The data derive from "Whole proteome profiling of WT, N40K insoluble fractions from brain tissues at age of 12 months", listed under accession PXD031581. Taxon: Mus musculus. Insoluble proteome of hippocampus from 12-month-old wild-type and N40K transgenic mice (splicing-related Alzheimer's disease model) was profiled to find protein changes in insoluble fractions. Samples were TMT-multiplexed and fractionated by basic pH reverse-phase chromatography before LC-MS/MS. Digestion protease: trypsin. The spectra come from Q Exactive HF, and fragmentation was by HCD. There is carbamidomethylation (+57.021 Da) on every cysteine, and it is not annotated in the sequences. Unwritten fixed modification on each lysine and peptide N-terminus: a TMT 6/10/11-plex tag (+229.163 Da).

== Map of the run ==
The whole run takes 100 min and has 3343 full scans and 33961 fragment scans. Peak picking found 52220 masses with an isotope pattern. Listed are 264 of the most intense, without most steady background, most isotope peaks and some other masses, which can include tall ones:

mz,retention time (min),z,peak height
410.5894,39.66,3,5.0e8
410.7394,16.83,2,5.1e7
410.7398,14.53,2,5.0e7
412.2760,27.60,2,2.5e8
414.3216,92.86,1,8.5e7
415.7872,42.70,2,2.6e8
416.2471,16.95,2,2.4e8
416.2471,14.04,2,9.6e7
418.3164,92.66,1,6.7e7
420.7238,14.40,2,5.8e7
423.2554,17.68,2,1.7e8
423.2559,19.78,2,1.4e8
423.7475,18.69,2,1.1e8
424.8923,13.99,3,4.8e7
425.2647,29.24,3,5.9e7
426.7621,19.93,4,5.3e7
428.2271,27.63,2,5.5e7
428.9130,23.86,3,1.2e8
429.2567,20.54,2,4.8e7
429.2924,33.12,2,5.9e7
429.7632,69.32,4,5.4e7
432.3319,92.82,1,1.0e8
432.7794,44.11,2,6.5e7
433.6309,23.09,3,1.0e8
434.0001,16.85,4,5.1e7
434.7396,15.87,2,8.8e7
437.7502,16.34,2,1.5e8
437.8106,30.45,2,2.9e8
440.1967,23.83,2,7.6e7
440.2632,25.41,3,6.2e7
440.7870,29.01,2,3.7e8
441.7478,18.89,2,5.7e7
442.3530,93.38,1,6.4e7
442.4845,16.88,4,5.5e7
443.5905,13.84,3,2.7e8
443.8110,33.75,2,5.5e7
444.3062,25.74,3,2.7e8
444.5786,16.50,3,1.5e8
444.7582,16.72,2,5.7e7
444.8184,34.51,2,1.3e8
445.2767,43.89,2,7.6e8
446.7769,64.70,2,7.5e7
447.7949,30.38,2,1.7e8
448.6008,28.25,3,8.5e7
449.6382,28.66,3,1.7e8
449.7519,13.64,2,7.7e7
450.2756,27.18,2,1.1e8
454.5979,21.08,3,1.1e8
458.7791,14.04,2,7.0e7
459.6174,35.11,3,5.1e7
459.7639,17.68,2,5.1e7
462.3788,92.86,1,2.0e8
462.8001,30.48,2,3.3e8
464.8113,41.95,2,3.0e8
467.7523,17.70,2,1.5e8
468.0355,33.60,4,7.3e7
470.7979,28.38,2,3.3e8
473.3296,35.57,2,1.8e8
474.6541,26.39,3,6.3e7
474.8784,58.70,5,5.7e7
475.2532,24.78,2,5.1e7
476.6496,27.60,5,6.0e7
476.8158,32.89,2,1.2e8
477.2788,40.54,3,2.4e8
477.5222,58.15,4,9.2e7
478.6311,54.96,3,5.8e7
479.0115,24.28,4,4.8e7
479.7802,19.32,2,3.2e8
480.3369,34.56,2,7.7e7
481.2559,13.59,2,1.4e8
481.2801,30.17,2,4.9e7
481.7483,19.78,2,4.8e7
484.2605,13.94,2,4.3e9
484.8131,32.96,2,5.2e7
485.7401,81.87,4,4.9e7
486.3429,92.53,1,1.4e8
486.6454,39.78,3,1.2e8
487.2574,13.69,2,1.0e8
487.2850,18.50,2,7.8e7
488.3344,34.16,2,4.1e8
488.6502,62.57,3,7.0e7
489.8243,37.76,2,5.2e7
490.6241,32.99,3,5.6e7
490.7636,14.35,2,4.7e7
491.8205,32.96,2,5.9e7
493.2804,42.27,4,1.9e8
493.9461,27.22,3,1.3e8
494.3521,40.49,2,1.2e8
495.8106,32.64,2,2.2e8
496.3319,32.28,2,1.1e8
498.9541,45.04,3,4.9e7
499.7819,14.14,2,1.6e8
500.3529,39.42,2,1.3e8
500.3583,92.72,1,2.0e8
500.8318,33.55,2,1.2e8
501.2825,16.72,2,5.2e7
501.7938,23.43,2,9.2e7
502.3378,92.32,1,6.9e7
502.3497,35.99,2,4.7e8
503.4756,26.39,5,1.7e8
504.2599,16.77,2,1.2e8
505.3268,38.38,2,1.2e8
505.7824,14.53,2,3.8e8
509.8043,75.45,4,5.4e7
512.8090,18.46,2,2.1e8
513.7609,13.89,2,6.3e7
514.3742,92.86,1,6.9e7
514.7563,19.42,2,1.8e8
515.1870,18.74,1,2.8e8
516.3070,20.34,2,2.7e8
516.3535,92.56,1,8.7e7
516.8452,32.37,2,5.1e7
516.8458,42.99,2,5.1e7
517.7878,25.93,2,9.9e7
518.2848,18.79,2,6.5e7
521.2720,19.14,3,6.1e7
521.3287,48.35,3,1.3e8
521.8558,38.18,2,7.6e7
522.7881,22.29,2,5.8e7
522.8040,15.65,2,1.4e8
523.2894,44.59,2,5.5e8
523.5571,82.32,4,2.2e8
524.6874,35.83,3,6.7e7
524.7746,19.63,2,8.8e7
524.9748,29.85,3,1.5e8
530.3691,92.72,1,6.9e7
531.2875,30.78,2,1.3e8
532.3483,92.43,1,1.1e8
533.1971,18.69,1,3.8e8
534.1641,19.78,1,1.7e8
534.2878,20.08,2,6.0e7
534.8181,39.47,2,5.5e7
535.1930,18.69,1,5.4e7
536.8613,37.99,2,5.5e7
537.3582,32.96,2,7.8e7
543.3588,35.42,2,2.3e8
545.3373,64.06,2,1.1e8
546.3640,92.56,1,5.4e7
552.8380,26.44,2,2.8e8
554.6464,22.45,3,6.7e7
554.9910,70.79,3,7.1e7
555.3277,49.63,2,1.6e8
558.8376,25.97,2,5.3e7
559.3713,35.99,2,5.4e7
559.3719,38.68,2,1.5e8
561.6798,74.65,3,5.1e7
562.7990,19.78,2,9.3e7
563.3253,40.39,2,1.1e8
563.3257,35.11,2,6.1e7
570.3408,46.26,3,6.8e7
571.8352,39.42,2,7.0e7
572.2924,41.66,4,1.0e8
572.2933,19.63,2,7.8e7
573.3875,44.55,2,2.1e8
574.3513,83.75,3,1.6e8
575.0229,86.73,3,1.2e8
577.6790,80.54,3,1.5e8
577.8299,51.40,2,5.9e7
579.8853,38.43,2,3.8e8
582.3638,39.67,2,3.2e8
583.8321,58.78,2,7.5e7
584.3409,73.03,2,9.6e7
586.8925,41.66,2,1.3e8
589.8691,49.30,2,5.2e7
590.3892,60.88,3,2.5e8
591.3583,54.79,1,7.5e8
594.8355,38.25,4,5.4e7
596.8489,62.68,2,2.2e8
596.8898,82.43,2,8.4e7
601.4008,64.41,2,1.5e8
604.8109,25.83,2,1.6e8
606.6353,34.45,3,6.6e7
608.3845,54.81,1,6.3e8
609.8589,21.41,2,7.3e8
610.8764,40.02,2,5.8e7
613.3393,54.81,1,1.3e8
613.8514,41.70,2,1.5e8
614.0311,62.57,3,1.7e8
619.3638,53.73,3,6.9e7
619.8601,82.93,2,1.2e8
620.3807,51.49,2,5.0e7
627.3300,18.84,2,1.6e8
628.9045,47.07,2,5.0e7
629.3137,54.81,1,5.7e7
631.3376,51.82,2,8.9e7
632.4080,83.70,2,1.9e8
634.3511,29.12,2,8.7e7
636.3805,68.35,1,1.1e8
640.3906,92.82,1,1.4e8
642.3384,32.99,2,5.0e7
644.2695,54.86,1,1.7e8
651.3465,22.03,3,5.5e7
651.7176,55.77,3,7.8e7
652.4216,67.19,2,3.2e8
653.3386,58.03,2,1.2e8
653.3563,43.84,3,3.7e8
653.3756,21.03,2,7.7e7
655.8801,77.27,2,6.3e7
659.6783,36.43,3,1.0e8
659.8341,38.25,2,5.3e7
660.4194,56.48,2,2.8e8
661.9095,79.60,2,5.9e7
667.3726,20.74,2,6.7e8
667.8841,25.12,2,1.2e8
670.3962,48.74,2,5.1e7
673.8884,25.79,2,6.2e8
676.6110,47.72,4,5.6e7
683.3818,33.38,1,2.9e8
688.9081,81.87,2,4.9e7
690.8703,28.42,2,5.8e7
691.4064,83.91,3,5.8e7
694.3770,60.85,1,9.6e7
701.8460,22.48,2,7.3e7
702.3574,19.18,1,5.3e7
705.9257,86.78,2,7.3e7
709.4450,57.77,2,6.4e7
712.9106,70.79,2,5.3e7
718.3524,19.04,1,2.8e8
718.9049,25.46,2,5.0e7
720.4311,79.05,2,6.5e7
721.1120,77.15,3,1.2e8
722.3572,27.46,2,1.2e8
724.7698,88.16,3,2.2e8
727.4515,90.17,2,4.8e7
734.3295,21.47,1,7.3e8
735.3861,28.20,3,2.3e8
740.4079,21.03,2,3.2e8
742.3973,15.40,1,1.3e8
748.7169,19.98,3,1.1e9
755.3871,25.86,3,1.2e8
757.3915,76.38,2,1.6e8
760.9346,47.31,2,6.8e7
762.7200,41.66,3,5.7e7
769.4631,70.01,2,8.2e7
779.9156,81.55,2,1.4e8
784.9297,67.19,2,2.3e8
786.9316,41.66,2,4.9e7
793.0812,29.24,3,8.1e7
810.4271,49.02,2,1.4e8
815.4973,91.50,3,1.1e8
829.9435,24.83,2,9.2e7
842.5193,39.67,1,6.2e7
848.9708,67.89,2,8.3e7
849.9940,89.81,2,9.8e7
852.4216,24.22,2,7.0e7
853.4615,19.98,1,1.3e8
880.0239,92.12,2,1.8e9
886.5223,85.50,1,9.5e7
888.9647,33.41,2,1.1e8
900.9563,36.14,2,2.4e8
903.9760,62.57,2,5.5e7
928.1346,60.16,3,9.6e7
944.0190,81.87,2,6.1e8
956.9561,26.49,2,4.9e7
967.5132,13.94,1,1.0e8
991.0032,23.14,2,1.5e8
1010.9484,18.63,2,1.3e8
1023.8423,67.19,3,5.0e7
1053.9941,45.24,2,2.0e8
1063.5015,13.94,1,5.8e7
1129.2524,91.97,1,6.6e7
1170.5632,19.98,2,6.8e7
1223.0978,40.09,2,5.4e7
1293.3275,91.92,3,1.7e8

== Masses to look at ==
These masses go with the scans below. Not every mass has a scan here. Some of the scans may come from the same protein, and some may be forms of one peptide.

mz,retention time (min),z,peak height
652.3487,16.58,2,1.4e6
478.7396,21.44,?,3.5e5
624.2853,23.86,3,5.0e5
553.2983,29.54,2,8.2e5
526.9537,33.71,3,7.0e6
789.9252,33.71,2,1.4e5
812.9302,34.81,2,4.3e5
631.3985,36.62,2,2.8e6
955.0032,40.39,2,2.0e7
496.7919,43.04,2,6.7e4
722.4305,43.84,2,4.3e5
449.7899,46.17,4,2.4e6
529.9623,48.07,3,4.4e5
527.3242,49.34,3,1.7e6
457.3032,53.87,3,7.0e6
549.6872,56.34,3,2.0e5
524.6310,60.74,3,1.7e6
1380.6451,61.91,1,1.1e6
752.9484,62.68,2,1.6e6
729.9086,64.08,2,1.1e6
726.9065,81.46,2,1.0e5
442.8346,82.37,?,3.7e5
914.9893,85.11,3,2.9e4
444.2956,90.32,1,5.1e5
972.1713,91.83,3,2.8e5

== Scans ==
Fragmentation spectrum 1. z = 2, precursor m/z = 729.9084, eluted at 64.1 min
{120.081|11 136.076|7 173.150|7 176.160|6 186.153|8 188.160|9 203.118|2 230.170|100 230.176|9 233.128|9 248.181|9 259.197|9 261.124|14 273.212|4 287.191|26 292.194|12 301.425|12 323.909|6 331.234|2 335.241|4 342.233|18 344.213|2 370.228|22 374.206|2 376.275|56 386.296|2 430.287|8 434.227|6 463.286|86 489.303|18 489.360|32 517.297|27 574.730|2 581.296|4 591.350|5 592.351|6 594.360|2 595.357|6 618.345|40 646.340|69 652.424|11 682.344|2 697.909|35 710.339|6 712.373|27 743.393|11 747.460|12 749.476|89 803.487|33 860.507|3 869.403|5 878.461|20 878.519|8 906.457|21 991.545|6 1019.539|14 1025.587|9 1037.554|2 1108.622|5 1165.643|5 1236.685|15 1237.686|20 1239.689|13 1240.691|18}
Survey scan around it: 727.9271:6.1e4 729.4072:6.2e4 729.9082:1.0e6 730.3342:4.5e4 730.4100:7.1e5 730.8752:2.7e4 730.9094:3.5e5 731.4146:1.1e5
Top candidate: GM(+15.99)FEPYLK
Confidence: 99%
Next best: none
Protein: AP-3 complex subunit beta-1 (Ap3b1, Q9Z1T1) (or a close relative)
Fragment annotation:
230.170  whole tag
749.476  y(4)
646.340  b(4)-64
376.275  y(1)
697.909  precursor-64(2+)
489.360  y(2)
517.297  b(3)-64
287.191  b(1)
370.228  b(2)-64
906.457  b(6)-64
1019.539  b(7)-64
120.081  imm(F)
743.393  b(5)-64
652.424  y(3)
1025.587  y(6)
259.197  a(1)
878.519  y(5)
136.076  imm(Y)
710.339  b(4)
434.227  b(2)
1108.622  y(7)-64
581.296  b(3)
860.507  y(5)-18
682.344  a(4)
374.206  int PYL

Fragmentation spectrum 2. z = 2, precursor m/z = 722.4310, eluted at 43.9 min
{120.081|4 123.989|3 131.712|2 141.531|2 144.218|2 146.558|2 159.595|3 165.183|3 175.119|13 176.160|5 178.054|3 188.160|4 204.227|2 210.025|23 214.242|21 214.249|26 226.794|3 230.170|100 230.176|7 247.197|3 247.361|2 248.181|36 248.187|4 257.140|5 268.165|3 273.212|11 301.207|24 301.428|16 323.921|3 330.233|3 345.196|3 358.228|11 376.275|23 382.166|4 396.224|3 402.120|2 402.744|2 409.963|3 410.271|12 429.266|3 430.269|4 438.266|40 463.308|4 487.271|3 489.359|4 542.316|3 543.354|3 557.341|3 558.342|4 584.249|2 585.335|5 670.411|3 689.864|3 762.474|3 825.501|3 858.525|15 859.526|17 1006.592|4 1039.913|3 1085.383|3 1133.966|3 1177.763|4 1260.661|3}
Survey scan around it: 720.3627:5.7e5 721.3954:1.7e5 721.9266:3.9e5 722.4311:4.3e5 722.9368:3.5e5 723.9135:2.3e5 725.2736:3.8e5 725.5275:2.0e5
Top candidate: AHFSPIWK
Confidence: 80%
Next best: none
Protein: Multimerin-2 (Mmrn2, A6H6E2), if the peptide is right
Fragment annotation:
230.170  whole tag
438.266  b(2)
301.207  b(1)
376.275  y(1)
859.526  y(5)
410.271  a(2)
273.212  a(1)
585.335  b(3)
120.081  imm(F)
1006.592  y(6)
430.269  y(5)(2+)
557.341  a(3)

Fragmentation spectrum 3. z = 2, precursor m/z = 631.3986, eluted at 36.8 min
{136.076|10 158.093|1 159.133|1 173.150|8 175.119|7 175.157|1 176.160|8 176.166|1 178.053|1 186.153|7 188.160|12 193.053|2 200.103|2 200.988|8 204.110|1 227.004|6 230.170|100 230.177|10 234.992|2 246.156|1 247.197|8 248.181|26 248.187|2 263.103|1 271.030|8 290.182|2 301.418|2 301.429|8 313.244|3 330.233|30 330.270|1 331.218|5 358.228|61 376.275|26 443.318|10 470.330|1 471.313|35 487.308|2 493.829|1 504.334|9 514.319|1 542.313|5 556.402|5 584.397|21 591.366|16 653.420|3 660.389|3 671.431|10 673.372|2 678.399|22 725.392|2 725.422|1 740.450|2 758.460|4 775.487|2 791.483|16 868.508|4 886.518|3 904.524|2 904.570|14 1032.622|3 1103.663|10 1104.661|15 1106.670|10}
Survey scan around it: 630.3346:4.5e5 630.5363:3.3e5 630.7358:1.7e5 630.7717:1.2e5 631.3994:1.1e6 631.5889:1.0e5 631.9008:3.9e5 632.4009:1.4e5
Top candidate: QLLSSQK
Confidence: 99%
Next best: none
Protein: Pleckstrin homology domain containing, family G (with RhoGef domain) member 1 (Plekhg1, A0A5F8MPP0)
Fragment annotation:
230.170  whole tag
358.228  b(1)
471.313  b(2)
330.233  a(1)
376.275  y(1)
678.399  y(4)
584.397  b(3)
791.483  y(5)
591.366  y(3)
904.570  y(6)
671.431  b(4)
443.318  a(2)
504.334  y(2)
556.402  a(3)
758.460  b(5)
868.508  b(6)-18
660.389  y(4)-18
886.518  b(6)
653.420  b(4)-18
740.450  b(5)-18
487.308  y(2)-17

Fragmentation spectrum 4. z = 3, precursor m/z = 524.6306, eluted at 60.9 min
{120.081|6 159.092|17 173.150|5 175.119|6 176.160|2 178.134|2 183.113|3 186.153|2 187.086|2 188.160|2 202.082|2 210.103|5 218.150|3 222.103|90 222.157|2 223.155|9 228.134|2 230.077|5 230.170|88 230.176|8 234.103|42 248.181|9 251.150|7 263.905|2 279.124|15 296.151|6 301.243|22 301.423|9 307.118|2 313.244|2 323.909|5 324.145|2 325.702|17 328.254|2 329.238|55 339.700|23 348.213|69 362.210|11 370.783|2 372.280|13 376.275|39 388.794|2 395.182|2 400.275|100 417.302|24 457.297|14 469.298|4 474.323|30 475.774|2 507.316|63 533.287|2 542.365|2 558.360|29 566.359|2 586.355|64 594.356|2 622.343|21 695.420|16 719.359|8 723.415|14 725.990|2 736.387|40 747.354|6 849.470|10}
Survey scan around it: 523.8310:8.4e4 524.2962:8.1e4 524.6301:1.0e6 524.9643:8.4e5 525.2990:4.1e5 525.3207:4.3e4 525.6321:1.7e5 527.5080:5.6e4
Top candidate: VAWHINDMK
Confidence: 99%
Next best: none
Protein: Pleckstrin homology domain containing, family G (with RhoGef domain) member 1 (Plekhg1, A0A5F8MPP0)
Fragment annotation:
400.275  b(2)
230.170  whole tag
586.355  b(3)
507.316  y(2)
329.238  b(1)
736.387  y(4)
376.275  y(1)
558.360  a(3)
301.243  a(1)
622.343  y(3)
159.092  imm(W)
695.420  a(4)
723.415  b(4)
372.280  a(2)
362.210  b(4)(2+)
849.470  y(5)
223.155  int HI-28
719.359  y(4)-17
251.150  int HI
296.151  int WH-28
230.077  int ND
324.145  int WH
533.287  b(7)(2+)
228.134  int IN
475.774  b(6)(2+)
202.082  int ND-28
395.182  int AWH

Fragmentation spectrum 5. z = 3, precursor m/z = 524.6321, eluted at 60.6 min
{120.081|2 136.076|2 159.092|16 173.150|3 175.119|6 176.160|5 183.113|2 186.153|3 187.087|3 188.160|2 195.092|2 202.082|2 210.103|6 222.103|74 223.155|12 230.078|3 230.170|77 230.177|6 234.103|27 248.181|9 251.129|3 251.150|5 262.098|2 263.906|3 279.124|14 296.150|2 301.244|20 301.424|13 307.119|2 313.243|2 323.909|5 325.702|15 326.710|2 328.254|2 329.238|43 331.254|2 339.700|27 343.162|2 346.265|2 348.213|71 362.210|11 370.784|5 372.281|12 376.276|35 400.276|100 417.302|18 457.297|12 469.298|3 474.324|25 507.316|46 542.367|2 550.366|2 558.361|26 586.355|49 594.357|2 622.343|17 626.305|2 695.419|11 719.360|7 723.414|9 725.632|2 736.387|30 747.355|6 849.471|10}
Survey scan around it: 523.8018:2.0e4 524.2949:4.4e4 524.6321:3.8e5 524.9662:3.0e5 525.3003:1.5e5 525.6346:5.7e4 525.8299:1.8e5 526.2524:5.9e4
Same precursor as scan 4 and at about the same time. Shared peaks include scan 4's b(3), b(4), b(4)(2+), y(1), y(2), y(3), y(4) and y(5).
Top candidate: VAWHINDMK
Confidence: 99%
Next best: none
Protein: Pleckstrin homology domain containing, family G (with RhoGef domain) member 1 (Plekhg1, A0A5F8MPP0)
Fragment annotation:
400.276  b(2)
230.170  whole tag
586.355  b(3)
507.316  y(2)
329.238  b(1)
376.276  y(1)
736.387  y(4)
558.361  a(3)
301.244  a(1)
622.343  y(3)
159.092  imm(W)
223.155  int HI-28
372.281  a(2)
362.210  b(4)(2+)
695.419  a(4)
849.471  y(5)
723.414  b(4)
719.360  y(4)-17
251.150  int HI
230.078  int ND
343.162  int IND
202.082  int ND-28

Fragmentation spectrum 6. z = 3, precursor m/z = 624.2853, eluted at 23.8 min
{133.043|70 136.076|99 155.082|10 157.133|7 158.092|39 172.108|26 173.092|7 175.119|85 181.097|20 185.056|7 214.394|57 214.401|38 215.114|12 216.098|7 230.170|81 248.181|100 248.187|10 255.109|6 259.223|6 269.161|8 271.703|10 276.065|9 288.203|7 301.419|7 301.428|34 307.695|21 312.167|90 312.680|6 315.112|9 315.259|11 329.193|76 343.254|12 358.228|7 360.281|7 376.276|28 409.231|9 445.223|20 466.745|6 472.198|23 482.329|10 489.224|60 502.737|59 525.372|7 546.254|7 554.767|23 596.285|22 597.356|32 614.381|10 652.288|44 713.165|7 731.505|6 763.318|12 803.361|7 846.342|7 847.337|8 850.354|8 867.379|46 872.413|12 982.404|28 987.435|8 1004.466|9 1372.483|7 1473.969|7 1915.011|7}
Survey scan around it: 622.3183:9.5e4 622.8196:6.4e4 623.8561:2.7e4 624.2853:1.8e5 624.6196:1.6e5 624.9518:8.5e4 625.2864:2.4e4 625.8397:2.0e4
Top candidate: IRDCDDSQYCPGR
Confidence: 99%
Next best: none
Protein: Pleckstrin homology domain containing, family G (with RhoGef domain) member 1 (Plekhg1, A0A5F8MPP0)
Fragment annotation:
136.076  imm(Y)
312.167  y(3)-17
175.119  y(1)
230.170  whole tag
329.193  y(3)
133.043  imm(C(cam))
489.224  y(4)
502.737  b(6)(2+)
867.379  y(7)
652.288  y(5)
158.092  y(1)-17
597.356  b(3)-17
982.404  y(8)
472.198  y(4)-17
307.695  b(3)(2+)
445.223  b(5)(2+)
215.114  y(2)-17
872.413  b(5)-17
763.318  y(6)-17
343.254  b(1)
315.259  a(1)
614.381  b(3)
482.329  b(2)-17
155.082  int PG
276.065  int DC
315.112  int CPG
1004.466  b(6)
850.354  y(7)-17
987.435  b(6)-17
216.098  int SQ
546.254  b(7)(2+)
1372.483  y(11)

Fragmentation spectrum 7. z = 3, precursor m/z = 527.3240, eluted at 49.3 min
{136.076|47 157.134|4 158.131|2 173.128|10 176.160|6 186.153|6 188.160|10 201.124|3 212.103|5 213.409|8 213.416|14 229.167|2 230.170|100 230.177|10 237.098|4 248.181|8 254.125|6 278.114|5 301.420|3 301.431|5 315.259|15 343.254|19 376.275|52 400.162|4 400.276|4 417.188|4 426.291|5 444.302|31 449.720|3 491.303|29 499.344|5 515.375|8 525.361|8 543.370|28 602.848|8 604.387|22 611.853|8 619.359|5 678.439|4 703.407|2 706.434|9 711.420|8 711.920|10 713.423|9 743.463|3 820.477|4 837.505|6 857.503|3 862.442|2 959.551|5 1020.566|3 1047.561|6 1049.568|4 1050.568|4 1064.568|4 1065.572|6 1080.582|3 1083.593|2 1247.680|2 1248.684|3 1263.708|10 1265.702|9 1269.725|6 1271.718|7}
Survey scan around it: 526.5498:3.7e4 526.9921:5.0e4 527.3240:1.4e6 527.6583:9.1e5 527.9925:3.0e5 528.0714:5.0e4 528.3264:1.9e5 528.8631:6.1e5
Top candidate: ITVYNRLDK
Confidence: 99%
Next best: none
Protein: Glutamyl aminopeptidase (Enpep, P16406)
Fragment annotation:
230.170  whole tag
376.275  y(1)
136.076  imm(Y)
444.302  b(2)
491.303  y(2)
543.370  b(3)
604.387  y(3)
343.254  b(1)
315.259  a(1)
173.128  int TV-28
706.434  b(4)
515.375  a(3)
525.361  b(3)-18
602.848  b(8)(2+)
278.114  int YN
619.359  y(8)(2+)
426.291  b(2)-18
959.551  b(6)-17
820.477  b(5)
678.439  a(4)
201.124  int TV
857.503  y(5)-17
1020.566  y(6)-17
743.463  y(4)-17

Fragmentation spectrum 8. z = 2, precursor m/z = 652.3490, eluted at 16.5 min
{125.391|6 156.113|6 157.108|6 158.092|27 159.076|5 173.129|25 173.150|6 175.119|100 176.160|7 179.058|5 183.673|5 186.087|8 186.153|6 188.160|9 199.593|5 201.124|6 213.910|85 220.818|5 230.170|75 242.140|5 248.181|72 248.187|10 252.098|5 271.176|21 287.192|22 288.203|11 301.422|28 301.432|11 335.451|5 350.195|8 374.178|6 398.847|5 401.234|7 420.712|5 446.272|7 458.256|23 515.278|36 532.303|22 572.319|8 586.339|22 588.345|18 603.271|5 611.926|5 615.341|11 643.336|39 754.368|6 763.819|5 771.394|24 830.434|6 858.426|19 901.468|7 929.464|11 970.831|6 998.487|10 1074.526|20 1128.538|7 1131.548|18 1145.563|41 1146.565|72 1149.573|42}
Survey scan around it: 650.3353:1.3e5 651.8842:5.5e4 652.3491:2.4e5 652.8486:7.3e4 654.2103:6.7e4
Top candidate: GGGGGQQSASLR
Confidence: 99%
Next best: none
Protein: Ubiquitin-conjugating enzyme E2Q-like protein 1 (Ube2ql1, E9QMD2)
Fragment annotation:
175.119  y(1)
230.170  whole tag
643.336  b(6)
515.278  b(5)
158.092  y(1)-17
771.394  b(7)
458.256  b(4)
287.192  b(1)
271.176  y(2)-17
858.426  b(8)
288.203  y(2)
615.341  a(6)
929.464  b(9)
998.487  b(10)-18
401.234  b(3)
446.272  y(4)
901.468  a(9)
830.434  a(8)
754.368  b(7)-17
157.108  y(1)-18

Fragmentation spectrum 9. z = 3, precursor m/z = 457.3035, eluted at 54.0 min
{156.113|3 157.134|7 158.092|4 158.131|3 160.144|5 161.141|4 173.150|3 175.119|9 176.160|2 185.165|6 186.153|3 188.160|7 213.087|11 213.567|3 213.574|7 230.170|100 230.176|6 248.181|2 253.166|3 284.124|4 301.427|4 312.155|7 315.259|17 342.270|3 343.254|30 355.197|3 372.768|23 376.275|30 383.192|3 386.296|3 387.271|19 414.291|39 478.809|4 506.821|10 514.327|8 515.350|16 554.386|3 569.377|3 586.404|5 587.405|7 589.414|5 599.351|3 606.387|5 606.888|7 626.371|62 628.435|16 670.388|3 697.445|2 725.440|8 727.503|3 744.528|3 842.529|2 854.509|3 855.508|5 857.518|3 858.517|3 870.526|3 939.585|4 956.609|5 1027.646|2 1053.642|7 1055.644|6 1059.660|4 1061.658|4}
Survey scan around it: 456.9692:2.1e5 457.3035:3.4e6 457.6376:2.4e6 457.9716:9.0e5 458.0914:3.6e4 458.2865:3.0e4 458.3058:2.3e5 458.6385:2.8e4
Top candidate: IAPDVLRK
Confidence: 99%
Next best: none
Protein: AP-3 complex subunit beta-1 (Ap3b1, Q9Z1T1) (or a close relative)
Fragment annotation:
230.170  whole tag
626.371  b(4)
414.291  b(2)
343.254  b(1)
376.275  y(1)
372.768  y(4)(2+)
315.259  a(1)
628.435  y(3)-17
515.350  y(2)-17
213.087  int PD
725.440  b(5)
514.327  y(7)(2+)
312.155  int PDV
956.609  y(6)
478.809  y(6)(2+)
284.124  int APD
939.585  y(6)-17
386.296  a(2)
727.503  y(4)-17
744.528  y(4)
383.192  int APDV
1027.646  y(7)
842.529  y(5)-17
697.445  a(5)

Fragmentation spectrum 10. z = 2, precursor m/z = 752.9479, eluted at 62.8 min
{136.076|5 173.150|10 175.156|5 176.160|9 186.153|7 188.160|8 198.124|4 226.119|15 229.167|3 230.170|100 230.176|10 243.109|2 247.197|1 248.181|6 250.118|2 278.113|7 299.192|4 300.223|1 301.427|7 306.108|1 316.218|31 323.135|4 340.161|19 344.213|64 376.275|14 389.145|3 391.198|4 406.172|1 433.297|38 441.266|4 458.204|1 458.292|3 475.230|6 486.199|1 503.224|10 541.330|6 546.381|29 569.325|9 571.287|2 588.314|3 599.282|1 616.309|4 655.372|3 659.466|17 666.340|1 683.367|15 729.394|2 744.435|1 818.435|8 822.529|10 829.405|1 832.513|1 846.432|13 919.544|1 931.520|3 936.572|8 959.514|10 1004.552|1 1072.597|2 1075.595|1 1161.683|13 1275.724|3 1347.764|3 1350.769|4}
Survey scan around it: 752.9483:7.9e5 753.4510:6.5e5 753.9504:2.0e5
Top candidate: NPQNYLLGK
Confidence: 99%
Next best: none
Protein: Ras association (RalGDS/AF-6) and pleckstrin homology domains 1 (Raph1, F2Z3U3)
Fragment annotation:
230.170  whole tag
344.213  b(1)
433.297  y(2)
316.218  a(1)
546.381  y(3)
340.161  int PQN
659.466  y(4)
683.367  b(4)
226.119  int PQ
376.275  y(1)
846.432  b(5)
1161.683  y(8)
503.224  int PQNY
959.514  b(6)
822.529  y(5)
569.325  b(3)
818.435  a(5)
936.572  y(6)
278.113  int NY
541.330  a(3)
136.076  imm(Y)
391.198  int NYL
616.309  int PQNYL
441.266  b(2)
198.124  int PQ-28
931.520  a(6)
655.372  a(4)
250.118  int NY-28
243.109  int QN
1072.597  b(7)
729.394  int PQNYLL
829.405  b(5)-17
666.340  b(4)-17
919.544  y(6)-17
744.435  precursor-17(2+)
406.172  int QNY

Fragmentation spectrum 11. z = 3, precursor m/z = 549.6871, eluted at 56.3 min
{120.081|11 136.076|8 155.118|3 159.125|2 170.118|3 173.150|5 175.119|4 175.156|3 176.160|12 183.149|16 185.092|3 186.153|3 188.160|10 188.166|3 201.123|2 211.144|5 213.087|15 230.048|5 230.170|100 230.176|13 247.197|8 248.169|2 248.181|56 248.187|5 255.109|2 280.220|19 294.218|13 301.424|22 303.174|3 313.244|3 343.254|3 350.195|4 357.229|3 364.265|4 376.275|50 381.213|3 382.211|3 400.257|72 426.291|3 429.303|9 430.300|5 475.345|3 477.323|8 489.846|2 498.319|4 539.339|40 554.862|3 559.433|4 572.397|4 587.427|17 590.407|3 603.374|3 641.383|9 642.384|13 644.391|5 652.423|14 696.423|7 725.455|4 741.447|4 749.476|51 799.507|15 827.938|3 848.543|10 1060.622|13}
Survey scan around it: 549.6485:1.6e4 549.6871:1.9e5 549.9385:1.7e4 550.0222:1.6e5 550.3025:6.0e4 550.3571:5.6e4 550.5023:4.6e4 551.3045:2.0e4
Top candidate: KPDVPLYK
Confidence: 99%
Next best: none
Protein: Histone-lysine N-methyltransferase ASH1L (Ash1l, Q99MY8)
Fragment annotation:
230.170  whole tag
400.257  b(3)(2+)
749.476  y(4)
376.275  y(1)
539.339  y(2)
587.427  b(1)
183.149  int PL-28
799.507  b(3)
213.087  int PD
652.423  y(3)
1060.622  y(7)
294.218  b(1)(2+)
848.543  y(5)
136.076  imm(Y)
211.144  int PL
498.319  b(5)(2+)
559.433  a(1)
185.092  int PD-28
554.862  b(6)(2+)

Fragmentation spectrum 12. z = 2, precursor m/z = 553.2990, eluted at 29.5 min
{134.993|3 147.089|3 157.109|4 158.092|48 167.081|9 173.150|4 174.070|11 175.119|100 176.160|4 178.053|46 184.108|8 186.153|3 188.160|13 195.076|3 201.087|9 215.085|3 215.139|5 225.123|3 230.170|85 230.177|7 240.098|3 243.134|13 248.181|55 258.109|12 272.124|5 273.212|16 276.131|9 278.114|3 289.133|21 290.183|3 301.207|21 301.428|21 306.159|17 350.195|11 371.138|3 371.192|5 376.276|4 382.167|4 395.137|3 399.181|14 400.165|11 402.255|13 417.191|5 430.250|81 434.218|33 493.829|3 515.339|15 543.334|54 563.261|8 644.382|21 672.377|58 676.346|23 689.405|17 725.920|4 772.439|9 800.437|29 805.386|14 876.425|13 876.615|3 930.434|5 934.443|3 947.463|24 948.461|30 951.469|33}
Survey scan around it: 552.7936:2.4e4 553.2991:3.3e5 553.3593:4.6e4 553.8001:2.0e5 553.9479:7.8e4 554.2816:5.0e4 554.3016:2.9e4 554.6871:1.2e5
Top candidate: AELEQMR
Confidence: 99%
Next best: none
Protein: Liprin-alpha 1 (Ppfia1, B8QI33)
Fragment annotation:
175.119  y(1)
230.170  whole tag
430.250  b(2)
672.377  b(4)
543.334  b(3)
158.092  y(1)-17
434.218  y(3)
800.437  b(5)
676.346  y(5)
289.133  y(2)-17
301.207  b(1)
644.382  a(4)
306.159  y(2)
273.212  a(1)
515.339  a(3)
805.386  y(6)
243.134  int EL
402.255  a(2)
258.109  int EQ
772.439  a(5)
563.261  y(4)
371.192  int LEQ
417.191  y(3)-17
215.139  int EL-28
157.109  y(1)-18
240.098  int EQ-18
225.123  int EL-18

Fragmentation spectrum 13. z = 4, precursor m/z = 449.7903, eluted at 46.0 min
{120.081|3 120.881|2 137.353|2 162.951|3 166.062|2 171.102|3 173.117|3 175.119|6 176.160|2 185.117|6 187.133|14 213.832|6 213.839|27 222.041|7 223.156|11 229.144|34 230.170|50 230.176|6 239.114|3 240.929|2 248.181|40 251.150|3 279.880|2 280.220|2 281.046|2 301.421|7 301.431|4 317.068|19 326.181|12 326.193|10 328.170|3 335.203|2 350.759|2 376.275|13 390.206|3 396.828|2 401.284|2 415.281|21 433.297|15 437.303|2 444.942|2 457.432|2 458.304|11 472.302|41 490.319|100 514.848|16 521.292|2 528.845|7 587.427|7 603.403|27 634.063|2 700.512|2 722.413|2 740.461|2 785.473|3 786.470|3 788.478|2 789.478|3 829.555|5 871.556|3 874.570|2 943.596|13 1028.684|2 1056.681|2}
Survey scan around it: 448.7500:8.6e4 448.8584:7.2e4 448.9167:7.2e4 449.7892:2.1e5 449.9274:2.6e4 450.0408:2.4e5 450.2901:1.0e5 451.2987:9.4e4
Top candidate: KIENIHIGGK
Confidence: 99%
Next best: none
Protein: AP-3 complex subunit beta-1 (Ap3b1, Q9Z1T1)
Fragment annotation:
490.319  y(3)
230.170  whole tag
472.302  b(4)(2+)
603.403  y(4)
415.281  b(3)(2+)
433.297  y(2)
943.596  b(4)
376.275  y(1)
223.156  int IH-28
528.845  b(5)(2+)
587.427  b(1)
829.555  b(3)
251.150  int IH
700.512  b(2)
350.759  b(2)(2+)
740.461  y(5)
1056.681  b(5)
1028.684  a(5)

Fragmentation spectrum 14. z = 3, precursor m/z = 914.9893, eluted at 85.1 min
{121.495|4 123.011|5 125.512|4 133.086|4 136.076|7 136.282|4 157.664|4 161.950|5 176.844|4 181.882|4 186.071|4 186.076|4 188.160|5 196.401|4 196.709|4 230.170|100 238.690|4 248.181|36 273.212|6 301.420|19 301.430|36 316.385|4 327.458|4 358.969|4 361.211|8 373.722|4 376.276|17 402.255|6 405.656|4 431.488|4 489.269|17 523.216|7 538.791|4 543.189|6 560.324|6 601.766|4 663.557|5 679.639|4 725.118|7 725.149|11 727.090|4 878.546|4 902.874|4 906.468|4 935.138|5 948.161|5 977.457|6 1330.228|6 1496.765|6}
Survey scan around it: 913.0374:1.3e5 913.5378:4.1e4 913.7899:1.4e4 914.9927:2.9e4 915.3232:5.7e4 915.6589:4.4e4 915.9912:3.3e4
Top candidate: not identified

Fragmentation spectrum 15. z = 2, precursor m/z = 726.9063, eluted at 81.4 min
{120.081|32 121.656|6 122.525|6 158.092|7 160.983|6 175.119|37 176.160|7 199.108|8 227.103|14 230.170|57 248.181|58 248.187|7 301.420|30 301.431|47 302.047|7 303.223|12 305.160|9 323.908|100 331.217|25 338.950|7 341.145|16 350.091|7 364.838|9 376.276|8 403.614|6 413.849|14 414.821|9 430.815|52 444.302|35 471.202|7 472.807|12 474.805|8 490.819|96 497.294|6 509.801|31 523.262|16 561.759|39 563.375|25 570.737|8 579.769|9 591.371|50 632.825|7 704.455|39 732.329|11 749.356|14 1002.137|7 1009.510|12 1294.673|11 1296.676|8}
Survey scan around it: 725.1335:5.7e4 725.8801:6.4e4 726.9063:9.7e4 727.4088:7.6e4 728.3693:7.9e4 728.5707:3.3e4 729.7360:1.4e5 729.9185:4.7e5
Top candidate: TLFIPENSFR
Confidence: 99%
Next best: none
Protein: Histone-lysine N-methyltransferase ASH1L (Ash1l, Q99MY8)
Fragment annotation:
230.170  whole tag
591.371  b(3)
704.455  b(4)
175.119  y(1)
444.302  b(2)
120.081  imm(F)
563.375  a(3)
331.217  b(1)
523.262  y(4)
341.145  int PEN
749.356  y(6)
303.223  a(1)
1009.510  y(8)
732.329  y(6)-17
305.160  y(2)-17
158.092  y(1)-17

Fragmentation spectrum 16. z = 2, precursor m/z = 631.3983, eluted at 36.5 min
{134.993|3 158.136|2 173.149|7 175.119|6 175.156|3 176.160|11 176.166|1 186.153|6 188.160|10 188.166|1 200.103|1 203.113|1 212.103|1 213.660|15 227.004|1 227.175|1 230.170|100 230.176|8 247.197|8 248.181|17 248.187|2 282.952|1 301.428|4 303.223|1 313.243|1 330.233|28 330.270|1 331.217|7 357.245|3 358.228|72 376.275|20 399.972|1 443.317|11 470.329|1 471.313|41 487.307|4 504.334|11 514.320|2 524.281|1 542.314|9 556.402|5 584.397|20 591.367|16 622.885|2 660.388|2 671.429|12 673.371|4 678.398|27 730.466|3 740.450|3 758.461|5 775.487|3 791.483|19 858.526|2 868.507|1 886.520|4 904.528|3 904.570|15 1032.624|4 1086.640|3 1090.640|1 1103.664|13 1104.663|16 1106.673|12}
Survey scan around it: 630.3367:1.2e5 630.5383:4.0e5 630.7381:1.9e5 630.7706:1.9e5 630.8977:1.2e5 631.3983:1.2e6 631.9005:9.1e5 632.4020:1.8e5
Same precursor as scan 3 and at about the same time. The peaks in common include that scan's b(5), b(6), y(1), y(2), y(3), y(4), y(5) and y(6).
Top candidate: QLLSSQK
Confidence: 99%
Next best: none
Protein: Pleckstrin homology domain containing, family G (with RhoGef domain) member 1 (Plekhg1, A0A5F8MPP0)
Fragment annotation:
230.170  whole tag
358.228  b(1)
471.313  b(2)
330.233  a(1)
678.398  y(4)
584.397  b(3)
376.275  y(1)
791.483  y(5)
591.367  y(3)
904.570  y(6)
671.429  b(4)
504.334  y(2)
443.317  a(2)
758.461  b(5)
556.402  a(3)
487.307  y(2)-17
886.520  b(6)
730.466  a(5)
740.450  b(5)-18
622.885  precursor-17(2+)
660.388  y(4)-18
858.526  a(6)
868.507  b(6)-18
227.175  int LL

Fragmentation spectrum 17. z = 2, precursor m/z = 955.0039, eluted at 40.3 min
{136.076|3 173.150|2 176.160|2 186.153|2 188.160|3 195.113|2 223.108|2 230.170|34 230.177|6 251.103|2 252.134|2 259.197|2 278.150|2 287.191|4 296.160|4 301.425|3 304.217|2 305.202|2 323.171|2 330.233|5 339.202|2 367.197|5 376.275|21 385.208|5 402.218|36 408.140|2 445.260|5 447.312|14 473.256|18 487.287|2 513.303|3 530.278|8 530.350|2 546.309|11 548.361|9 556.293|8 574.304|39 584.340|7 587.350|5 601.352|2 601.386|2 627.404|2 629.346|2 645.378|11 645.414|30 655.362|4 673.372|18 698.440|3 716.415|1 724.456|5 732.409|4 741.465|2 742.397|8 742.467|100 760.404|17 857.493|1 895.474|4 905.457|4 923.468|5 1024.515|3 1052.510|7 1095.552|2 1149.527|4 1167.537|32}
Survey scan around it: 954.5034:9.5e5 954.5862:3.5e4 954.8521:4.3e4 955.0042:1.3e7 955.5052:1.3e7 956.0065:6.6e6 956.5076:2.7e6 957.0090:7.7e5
Top candidate: GDATVSYEDPPTAK
Confidence: 99%
Next best: none
Protein: RNA-binding protein EWS (Ewsr1, Q61545)
Fragment annotation:
742.467  y(5)
574.304  b(4)
402.218  b(2)
230.170  whole tag
1167.537  b(9)
645.414  y(4)
376.275  y(1)
673.372  b(5)
473.256  b(3)
760.404  b(6)
447.312  y(2)
645.378  a(5)
546.309  a(4)
548.361  y(3)
556.293  b(4)-18
742.397  b(6)-18
1052.510  b(8)
724.456  y(5)-18
367.197  int PPTA
445.260  a(3)
923.468  b(7)
905.457  b(7)-18
287.191  b(1)
655.362  b(5)-18
895.474  a(7)
296.160  int PPT
1149.527  b(9)-18
732.409  a(6)
1024.515  a(8)
136.076  imm(Y)
223.108  int SY-28
530.350  y(3)-18
627.404  y(4)-18
195.113  int PP
259.197  a(1)
408.140  int YED
251.103  int SY
278.150  int PPT-18
857.493  y(6)

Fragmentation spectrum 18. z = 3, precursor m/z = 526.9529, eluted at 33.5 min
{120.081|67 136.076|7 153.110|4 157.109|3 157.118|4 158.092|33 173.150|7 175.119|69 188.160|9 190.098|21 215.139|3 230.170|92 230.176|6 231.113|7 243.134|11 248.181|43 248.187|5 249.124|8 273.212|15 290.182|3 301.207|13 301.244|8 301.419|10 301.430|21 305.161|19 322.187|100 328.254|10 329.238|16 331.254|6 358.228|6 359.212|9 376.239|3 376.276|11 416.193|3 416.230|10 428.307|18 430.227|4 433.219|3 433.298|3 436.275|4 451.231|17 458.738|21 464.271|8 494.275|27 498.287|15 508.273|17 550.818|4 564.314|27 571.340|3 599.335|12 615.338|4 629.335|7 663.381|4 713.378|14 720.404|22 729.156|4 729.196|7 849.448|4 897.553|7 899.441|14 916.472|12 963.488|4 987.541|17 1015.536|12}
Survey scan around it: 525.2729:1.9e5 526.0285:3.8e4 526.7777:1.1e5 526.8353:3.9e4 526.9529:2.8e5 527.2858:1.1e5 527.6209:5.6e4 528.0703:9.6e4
Top candidate: ERTNEGVIEFR
Confidence: 99%
Next best: none
Protein: Serine/arginine-rich splicing factor 6 (Srsf6, Q3TWW8)
Fragment annotation:
322.187  y(2)
230.170  whole tag
175.119  y(1)
120.081  imm(F)
158.092  y(1)-17
564.314  y(4)
720.404  y(6)
458.738  b(6)(2+)
305.161  y(2)-17
987.541  a(7)
451.231  y(3)
508.273  b(7)(2+)
498.287  b(2)-17
713.378  b(4)-17
899.441  b(6)-17
916.472  b(6)
599.335  b(3)-17
1015.536  b(7)
243.134  int IE
359.212  b(1)
629.335  b(9)(2+)
430.227  b(5)(2+)
663.381  y(5)
963.488  y(8)
849.448  y(7)
157.109  y(1)-18
215.139  int IE-28
433.219  y(3)-18

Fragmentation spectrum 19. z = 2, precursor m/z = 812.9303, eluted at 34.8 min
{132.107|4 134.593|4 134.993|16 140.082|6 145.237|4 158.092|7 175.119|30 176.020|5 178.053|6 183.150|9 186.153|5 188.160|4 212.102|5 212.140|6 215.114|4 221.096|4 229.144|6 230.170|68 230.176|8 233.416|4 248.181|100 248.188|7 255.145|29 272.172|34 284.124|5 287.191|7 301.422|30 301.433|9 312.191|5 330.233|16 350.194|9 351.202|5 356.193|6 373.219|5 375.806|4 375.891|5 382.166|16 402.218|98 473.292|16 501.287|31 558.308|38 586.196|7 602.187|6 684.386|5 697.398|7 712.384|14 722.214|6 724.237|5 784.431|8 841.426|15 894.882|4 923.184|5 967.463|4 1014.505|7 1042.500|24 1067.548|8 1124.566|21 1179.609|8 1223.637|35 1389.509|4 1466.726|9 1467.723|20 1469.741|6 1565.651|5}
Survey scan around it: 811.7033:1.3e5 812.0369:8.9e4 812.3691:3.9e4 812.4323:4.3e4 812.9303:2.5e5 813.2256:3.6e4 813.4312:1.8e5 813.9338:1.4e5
Top candidate: GDVGPGESGGPLTPR
Confidence: 99%
Next best: none
Protein: ETS domain-containing transcription factor ERF (Erf, P70459)
Fragment annotation:
402.218  b(2)
230.170  whole tag
558.308  b(4)
1223.637  y(13)
272.172  y(2)
501.287  b(3)
175.119  y(1)
255.145  y(2)-17
1042.500  b(10)
1124.566  y(12)
473.292  a(3)
841.426  b(7)
712.384  b(6)
784.431  y(8)
1067.548  y(11)
287.191  b(1)
158.092  y(1)-17
1014.505  a(10)
697.398  y(7)
356.193  y(3)-17
312.191  int PLT
373.219  y(3)
212.102  int GPG
684.386  a(6)
284.124  int PGE
967.463  b(9)-18

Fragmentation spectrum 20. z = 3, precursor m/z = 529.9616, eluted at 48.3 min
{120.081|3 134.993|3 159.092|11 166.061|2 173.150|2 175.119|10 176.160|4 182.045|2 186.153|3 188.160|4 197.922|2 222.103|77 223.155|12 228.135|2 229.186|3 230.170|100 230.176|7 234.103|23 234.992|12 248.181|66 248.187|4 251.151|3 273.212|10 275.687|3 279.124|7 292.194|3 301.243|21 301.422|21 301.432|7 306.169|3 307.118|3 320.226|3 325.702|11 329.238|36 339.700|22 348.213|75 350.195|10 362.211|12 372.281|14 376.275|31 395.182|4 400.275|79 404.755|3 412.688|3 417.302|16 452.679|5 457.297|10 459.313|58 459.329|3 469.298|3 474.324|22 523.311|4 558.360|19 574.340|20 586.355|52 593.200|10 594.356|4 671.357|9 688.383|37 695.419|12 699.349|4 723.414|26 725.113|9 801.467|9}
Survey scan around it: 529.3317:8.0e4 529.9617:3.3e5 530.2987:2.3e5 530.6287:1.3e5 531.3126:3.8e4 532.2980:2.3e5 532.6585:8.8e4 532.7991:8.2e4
Against scan 5, this peptide measures about 15.99 Da heavier. Shared peaks include scan 5's b(1), b(2), b(3), b(4), b(4)(2+) and y(1). Moved by the same mass: that scan's y(2) to 523.311.
Top candidate: VAWHINDM(+15.99)K
Confidence: 95%
Next best: none
Protein: Pleckstrin homology domain containing, family G (with RhoGef domain) member 1 (Plekhg1, A0A5F8MPP0)
Fragment annotation:
230.170  whole tag
400.275  b(2)
459.313  y(2)-64
586.355  b(3)
688.383  y(4)-64
329.238  b(1)
376.275  y(1)
723.414  b(4)
301.243  a(1)
574.340  y(3)-64
558.360  a(3)
372.281  a(2)
362.211  b(4)(2+)
695.419  a(4)
159.092  imm(W)
801.467  y(5)-64
523.311  y(2)
395.182  int AWH

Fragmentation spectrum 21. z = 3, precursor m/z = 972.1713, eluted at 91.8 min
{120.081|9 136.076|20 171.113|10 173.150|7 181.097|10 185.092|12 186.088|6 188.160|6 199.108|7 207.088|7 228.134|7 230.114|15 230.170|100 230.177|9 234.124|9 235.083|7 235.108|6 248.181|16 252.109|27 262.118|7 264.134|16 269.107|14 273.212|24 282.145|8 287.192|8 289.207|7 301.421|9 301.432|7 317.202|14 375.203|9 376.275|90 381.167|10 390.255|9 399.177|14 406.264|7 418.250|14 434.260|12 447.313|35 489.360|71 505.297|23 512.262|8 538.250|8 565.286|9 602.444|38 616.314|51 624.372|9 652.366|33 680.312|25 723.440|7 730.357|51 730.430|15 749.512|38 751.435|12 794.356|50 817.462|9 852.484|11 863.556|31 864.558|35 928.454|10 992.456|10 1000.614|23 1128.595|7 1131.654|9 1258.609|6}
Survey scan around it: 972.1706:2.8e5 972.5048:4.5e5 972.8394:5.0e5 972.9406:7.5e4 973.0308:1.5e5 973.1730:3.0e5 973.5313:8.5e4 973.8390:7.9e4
Top candidate: STM(+15.99)DNPTTTQYANLMHNFILK
Confidence: 99%
Next best: none
Protein: Dynein light chain roadblock-type 1 (Dynlrb1, P62627)
Fragment annotation:
230.170  whole tag
376.275  y(1)
489.360  y(2)
616.314  b(4)-64
730.357  b(5)-64
794.356  b(5)
602.444  y(3)
749.512  y(4)
863.556  y(5)
680.312  b(4)
1000.614  y(6)
136.076  imm(Y)
317.202  b(1)
399.177  int HNF
418.250  b(2)
992.456  b(7)
928.454  b(7)-64
375.203  int NFI
120.081  imm(F)
390.255  a(2)
1131.654  y(7)
565.286  b(3)
512.262  int HNFI
289.207  a(1)
1258.609  b(10)-64

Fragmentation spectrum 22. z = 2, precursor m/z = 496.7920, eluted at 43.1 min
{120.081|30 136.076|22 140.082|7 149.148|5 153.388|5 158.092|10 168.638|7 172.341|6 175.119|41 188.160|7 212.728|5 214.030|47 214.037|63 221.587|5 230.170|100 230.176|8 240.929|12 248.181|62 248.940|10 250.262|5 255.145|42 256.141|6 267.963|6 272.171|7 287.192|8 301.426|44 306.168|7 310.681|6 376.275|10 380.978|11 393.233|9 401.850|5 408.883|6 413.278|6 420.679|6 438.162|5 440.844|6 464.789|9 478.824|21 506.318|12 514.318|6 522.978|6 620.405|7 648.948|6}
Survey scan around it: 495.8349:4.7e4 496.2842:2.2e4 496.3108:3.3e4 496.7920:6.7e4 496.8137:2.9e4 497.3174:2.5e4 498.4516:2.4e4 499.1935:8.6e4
Top candidate: no confident match

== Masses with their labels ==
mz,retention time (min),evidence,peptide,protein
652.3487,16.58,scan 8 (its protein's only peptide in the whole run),GGGGGQQSASLR,Ube2ql1 (rests on one peptide)
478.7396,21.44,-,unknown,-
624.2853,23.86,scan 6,IRDCDDSQYCPGR,Plekhg1
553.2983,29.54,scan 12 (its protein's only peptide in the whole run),AELEQMR,Ppfia1 (rests on one peptide)
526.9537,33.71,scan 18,ERTNEGVIEFR,Srsf6
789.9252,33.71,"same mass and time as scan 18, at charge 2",ERTNEGVIEFR,Srsf6
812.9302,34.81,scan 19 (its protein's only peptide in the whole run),GDVGPGESGGPLTPR,Erf (rests on one peptide)
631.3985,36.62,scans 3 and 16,QLLSSQK,Plekhg1
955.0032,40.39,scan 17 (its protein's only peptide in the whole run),GDATVSYEDPPTAK,Ewsr1 (rests on one peptide)
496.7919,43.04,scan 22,unknown,-
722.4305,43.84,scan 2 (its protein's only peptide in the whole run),AHFSPIWK (uncertain),"Mmrn2, if the peptide is right (rests on one peptide)"
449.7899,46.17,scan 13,KIENIHIGGK,Ap3b1
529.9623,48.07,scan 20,VAWHINDM(+15.99)K,Plekhg1
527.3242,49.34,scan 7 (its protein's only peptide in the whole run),ITVYNRLDK,Enpep (rests on one peptide)
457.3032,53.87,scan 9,IAPDVLRK,Ap3b1 (or a close relative)
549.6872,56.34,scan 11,KPDVPLYK,Ash1l
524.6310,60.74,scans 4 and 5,VAWHINDMK,Plekhg1
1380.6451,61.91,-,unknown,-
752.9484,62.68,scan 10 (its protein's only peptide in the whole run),NPQNYLLGK,Raph1 (rests on one peptide)
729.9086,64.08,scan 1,GM(+15.99)FEPYLK,Ap3b1 (or a close relative)
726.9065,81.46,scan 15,TLFIPENSFR,Ash1l
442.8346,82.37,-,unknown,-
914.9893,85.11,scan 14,unknown,-
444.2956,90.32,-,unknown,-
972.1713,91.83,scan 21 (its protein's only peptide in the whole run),STM(+15.99)DNPTTTQYANLMHNFILK,Dynlrb1 (rests on one peptide)

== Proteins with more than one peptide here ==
- Scans 1, 9 and 13: 3 peptides of AP-3 complex subunit beta-1 (Ap3b1, Q9Z1T1). These scans cover residues 367-374, 514-521 and 924-933 of its 1105 residues. 2 of the peptides could also come from a close relative.
- Scans 3, 4, 5, 6, 16 and 20: 3 peptides of Pleckstrin homology domain containing, family G (with RhoGef domain) member 1 (Plekhg1, A0A5F8MPP0). These scans cover residues 360-368, 702-714 and 1292-1298 of its 1465 residues.
- Scans 11 and 15: 2 peptides of Histone-lysine N-methyltransferase ASH1L (Ash1l, Q99MY8). These scans cover residues 2058-2065 and 2948-2957 of its 2958 residues.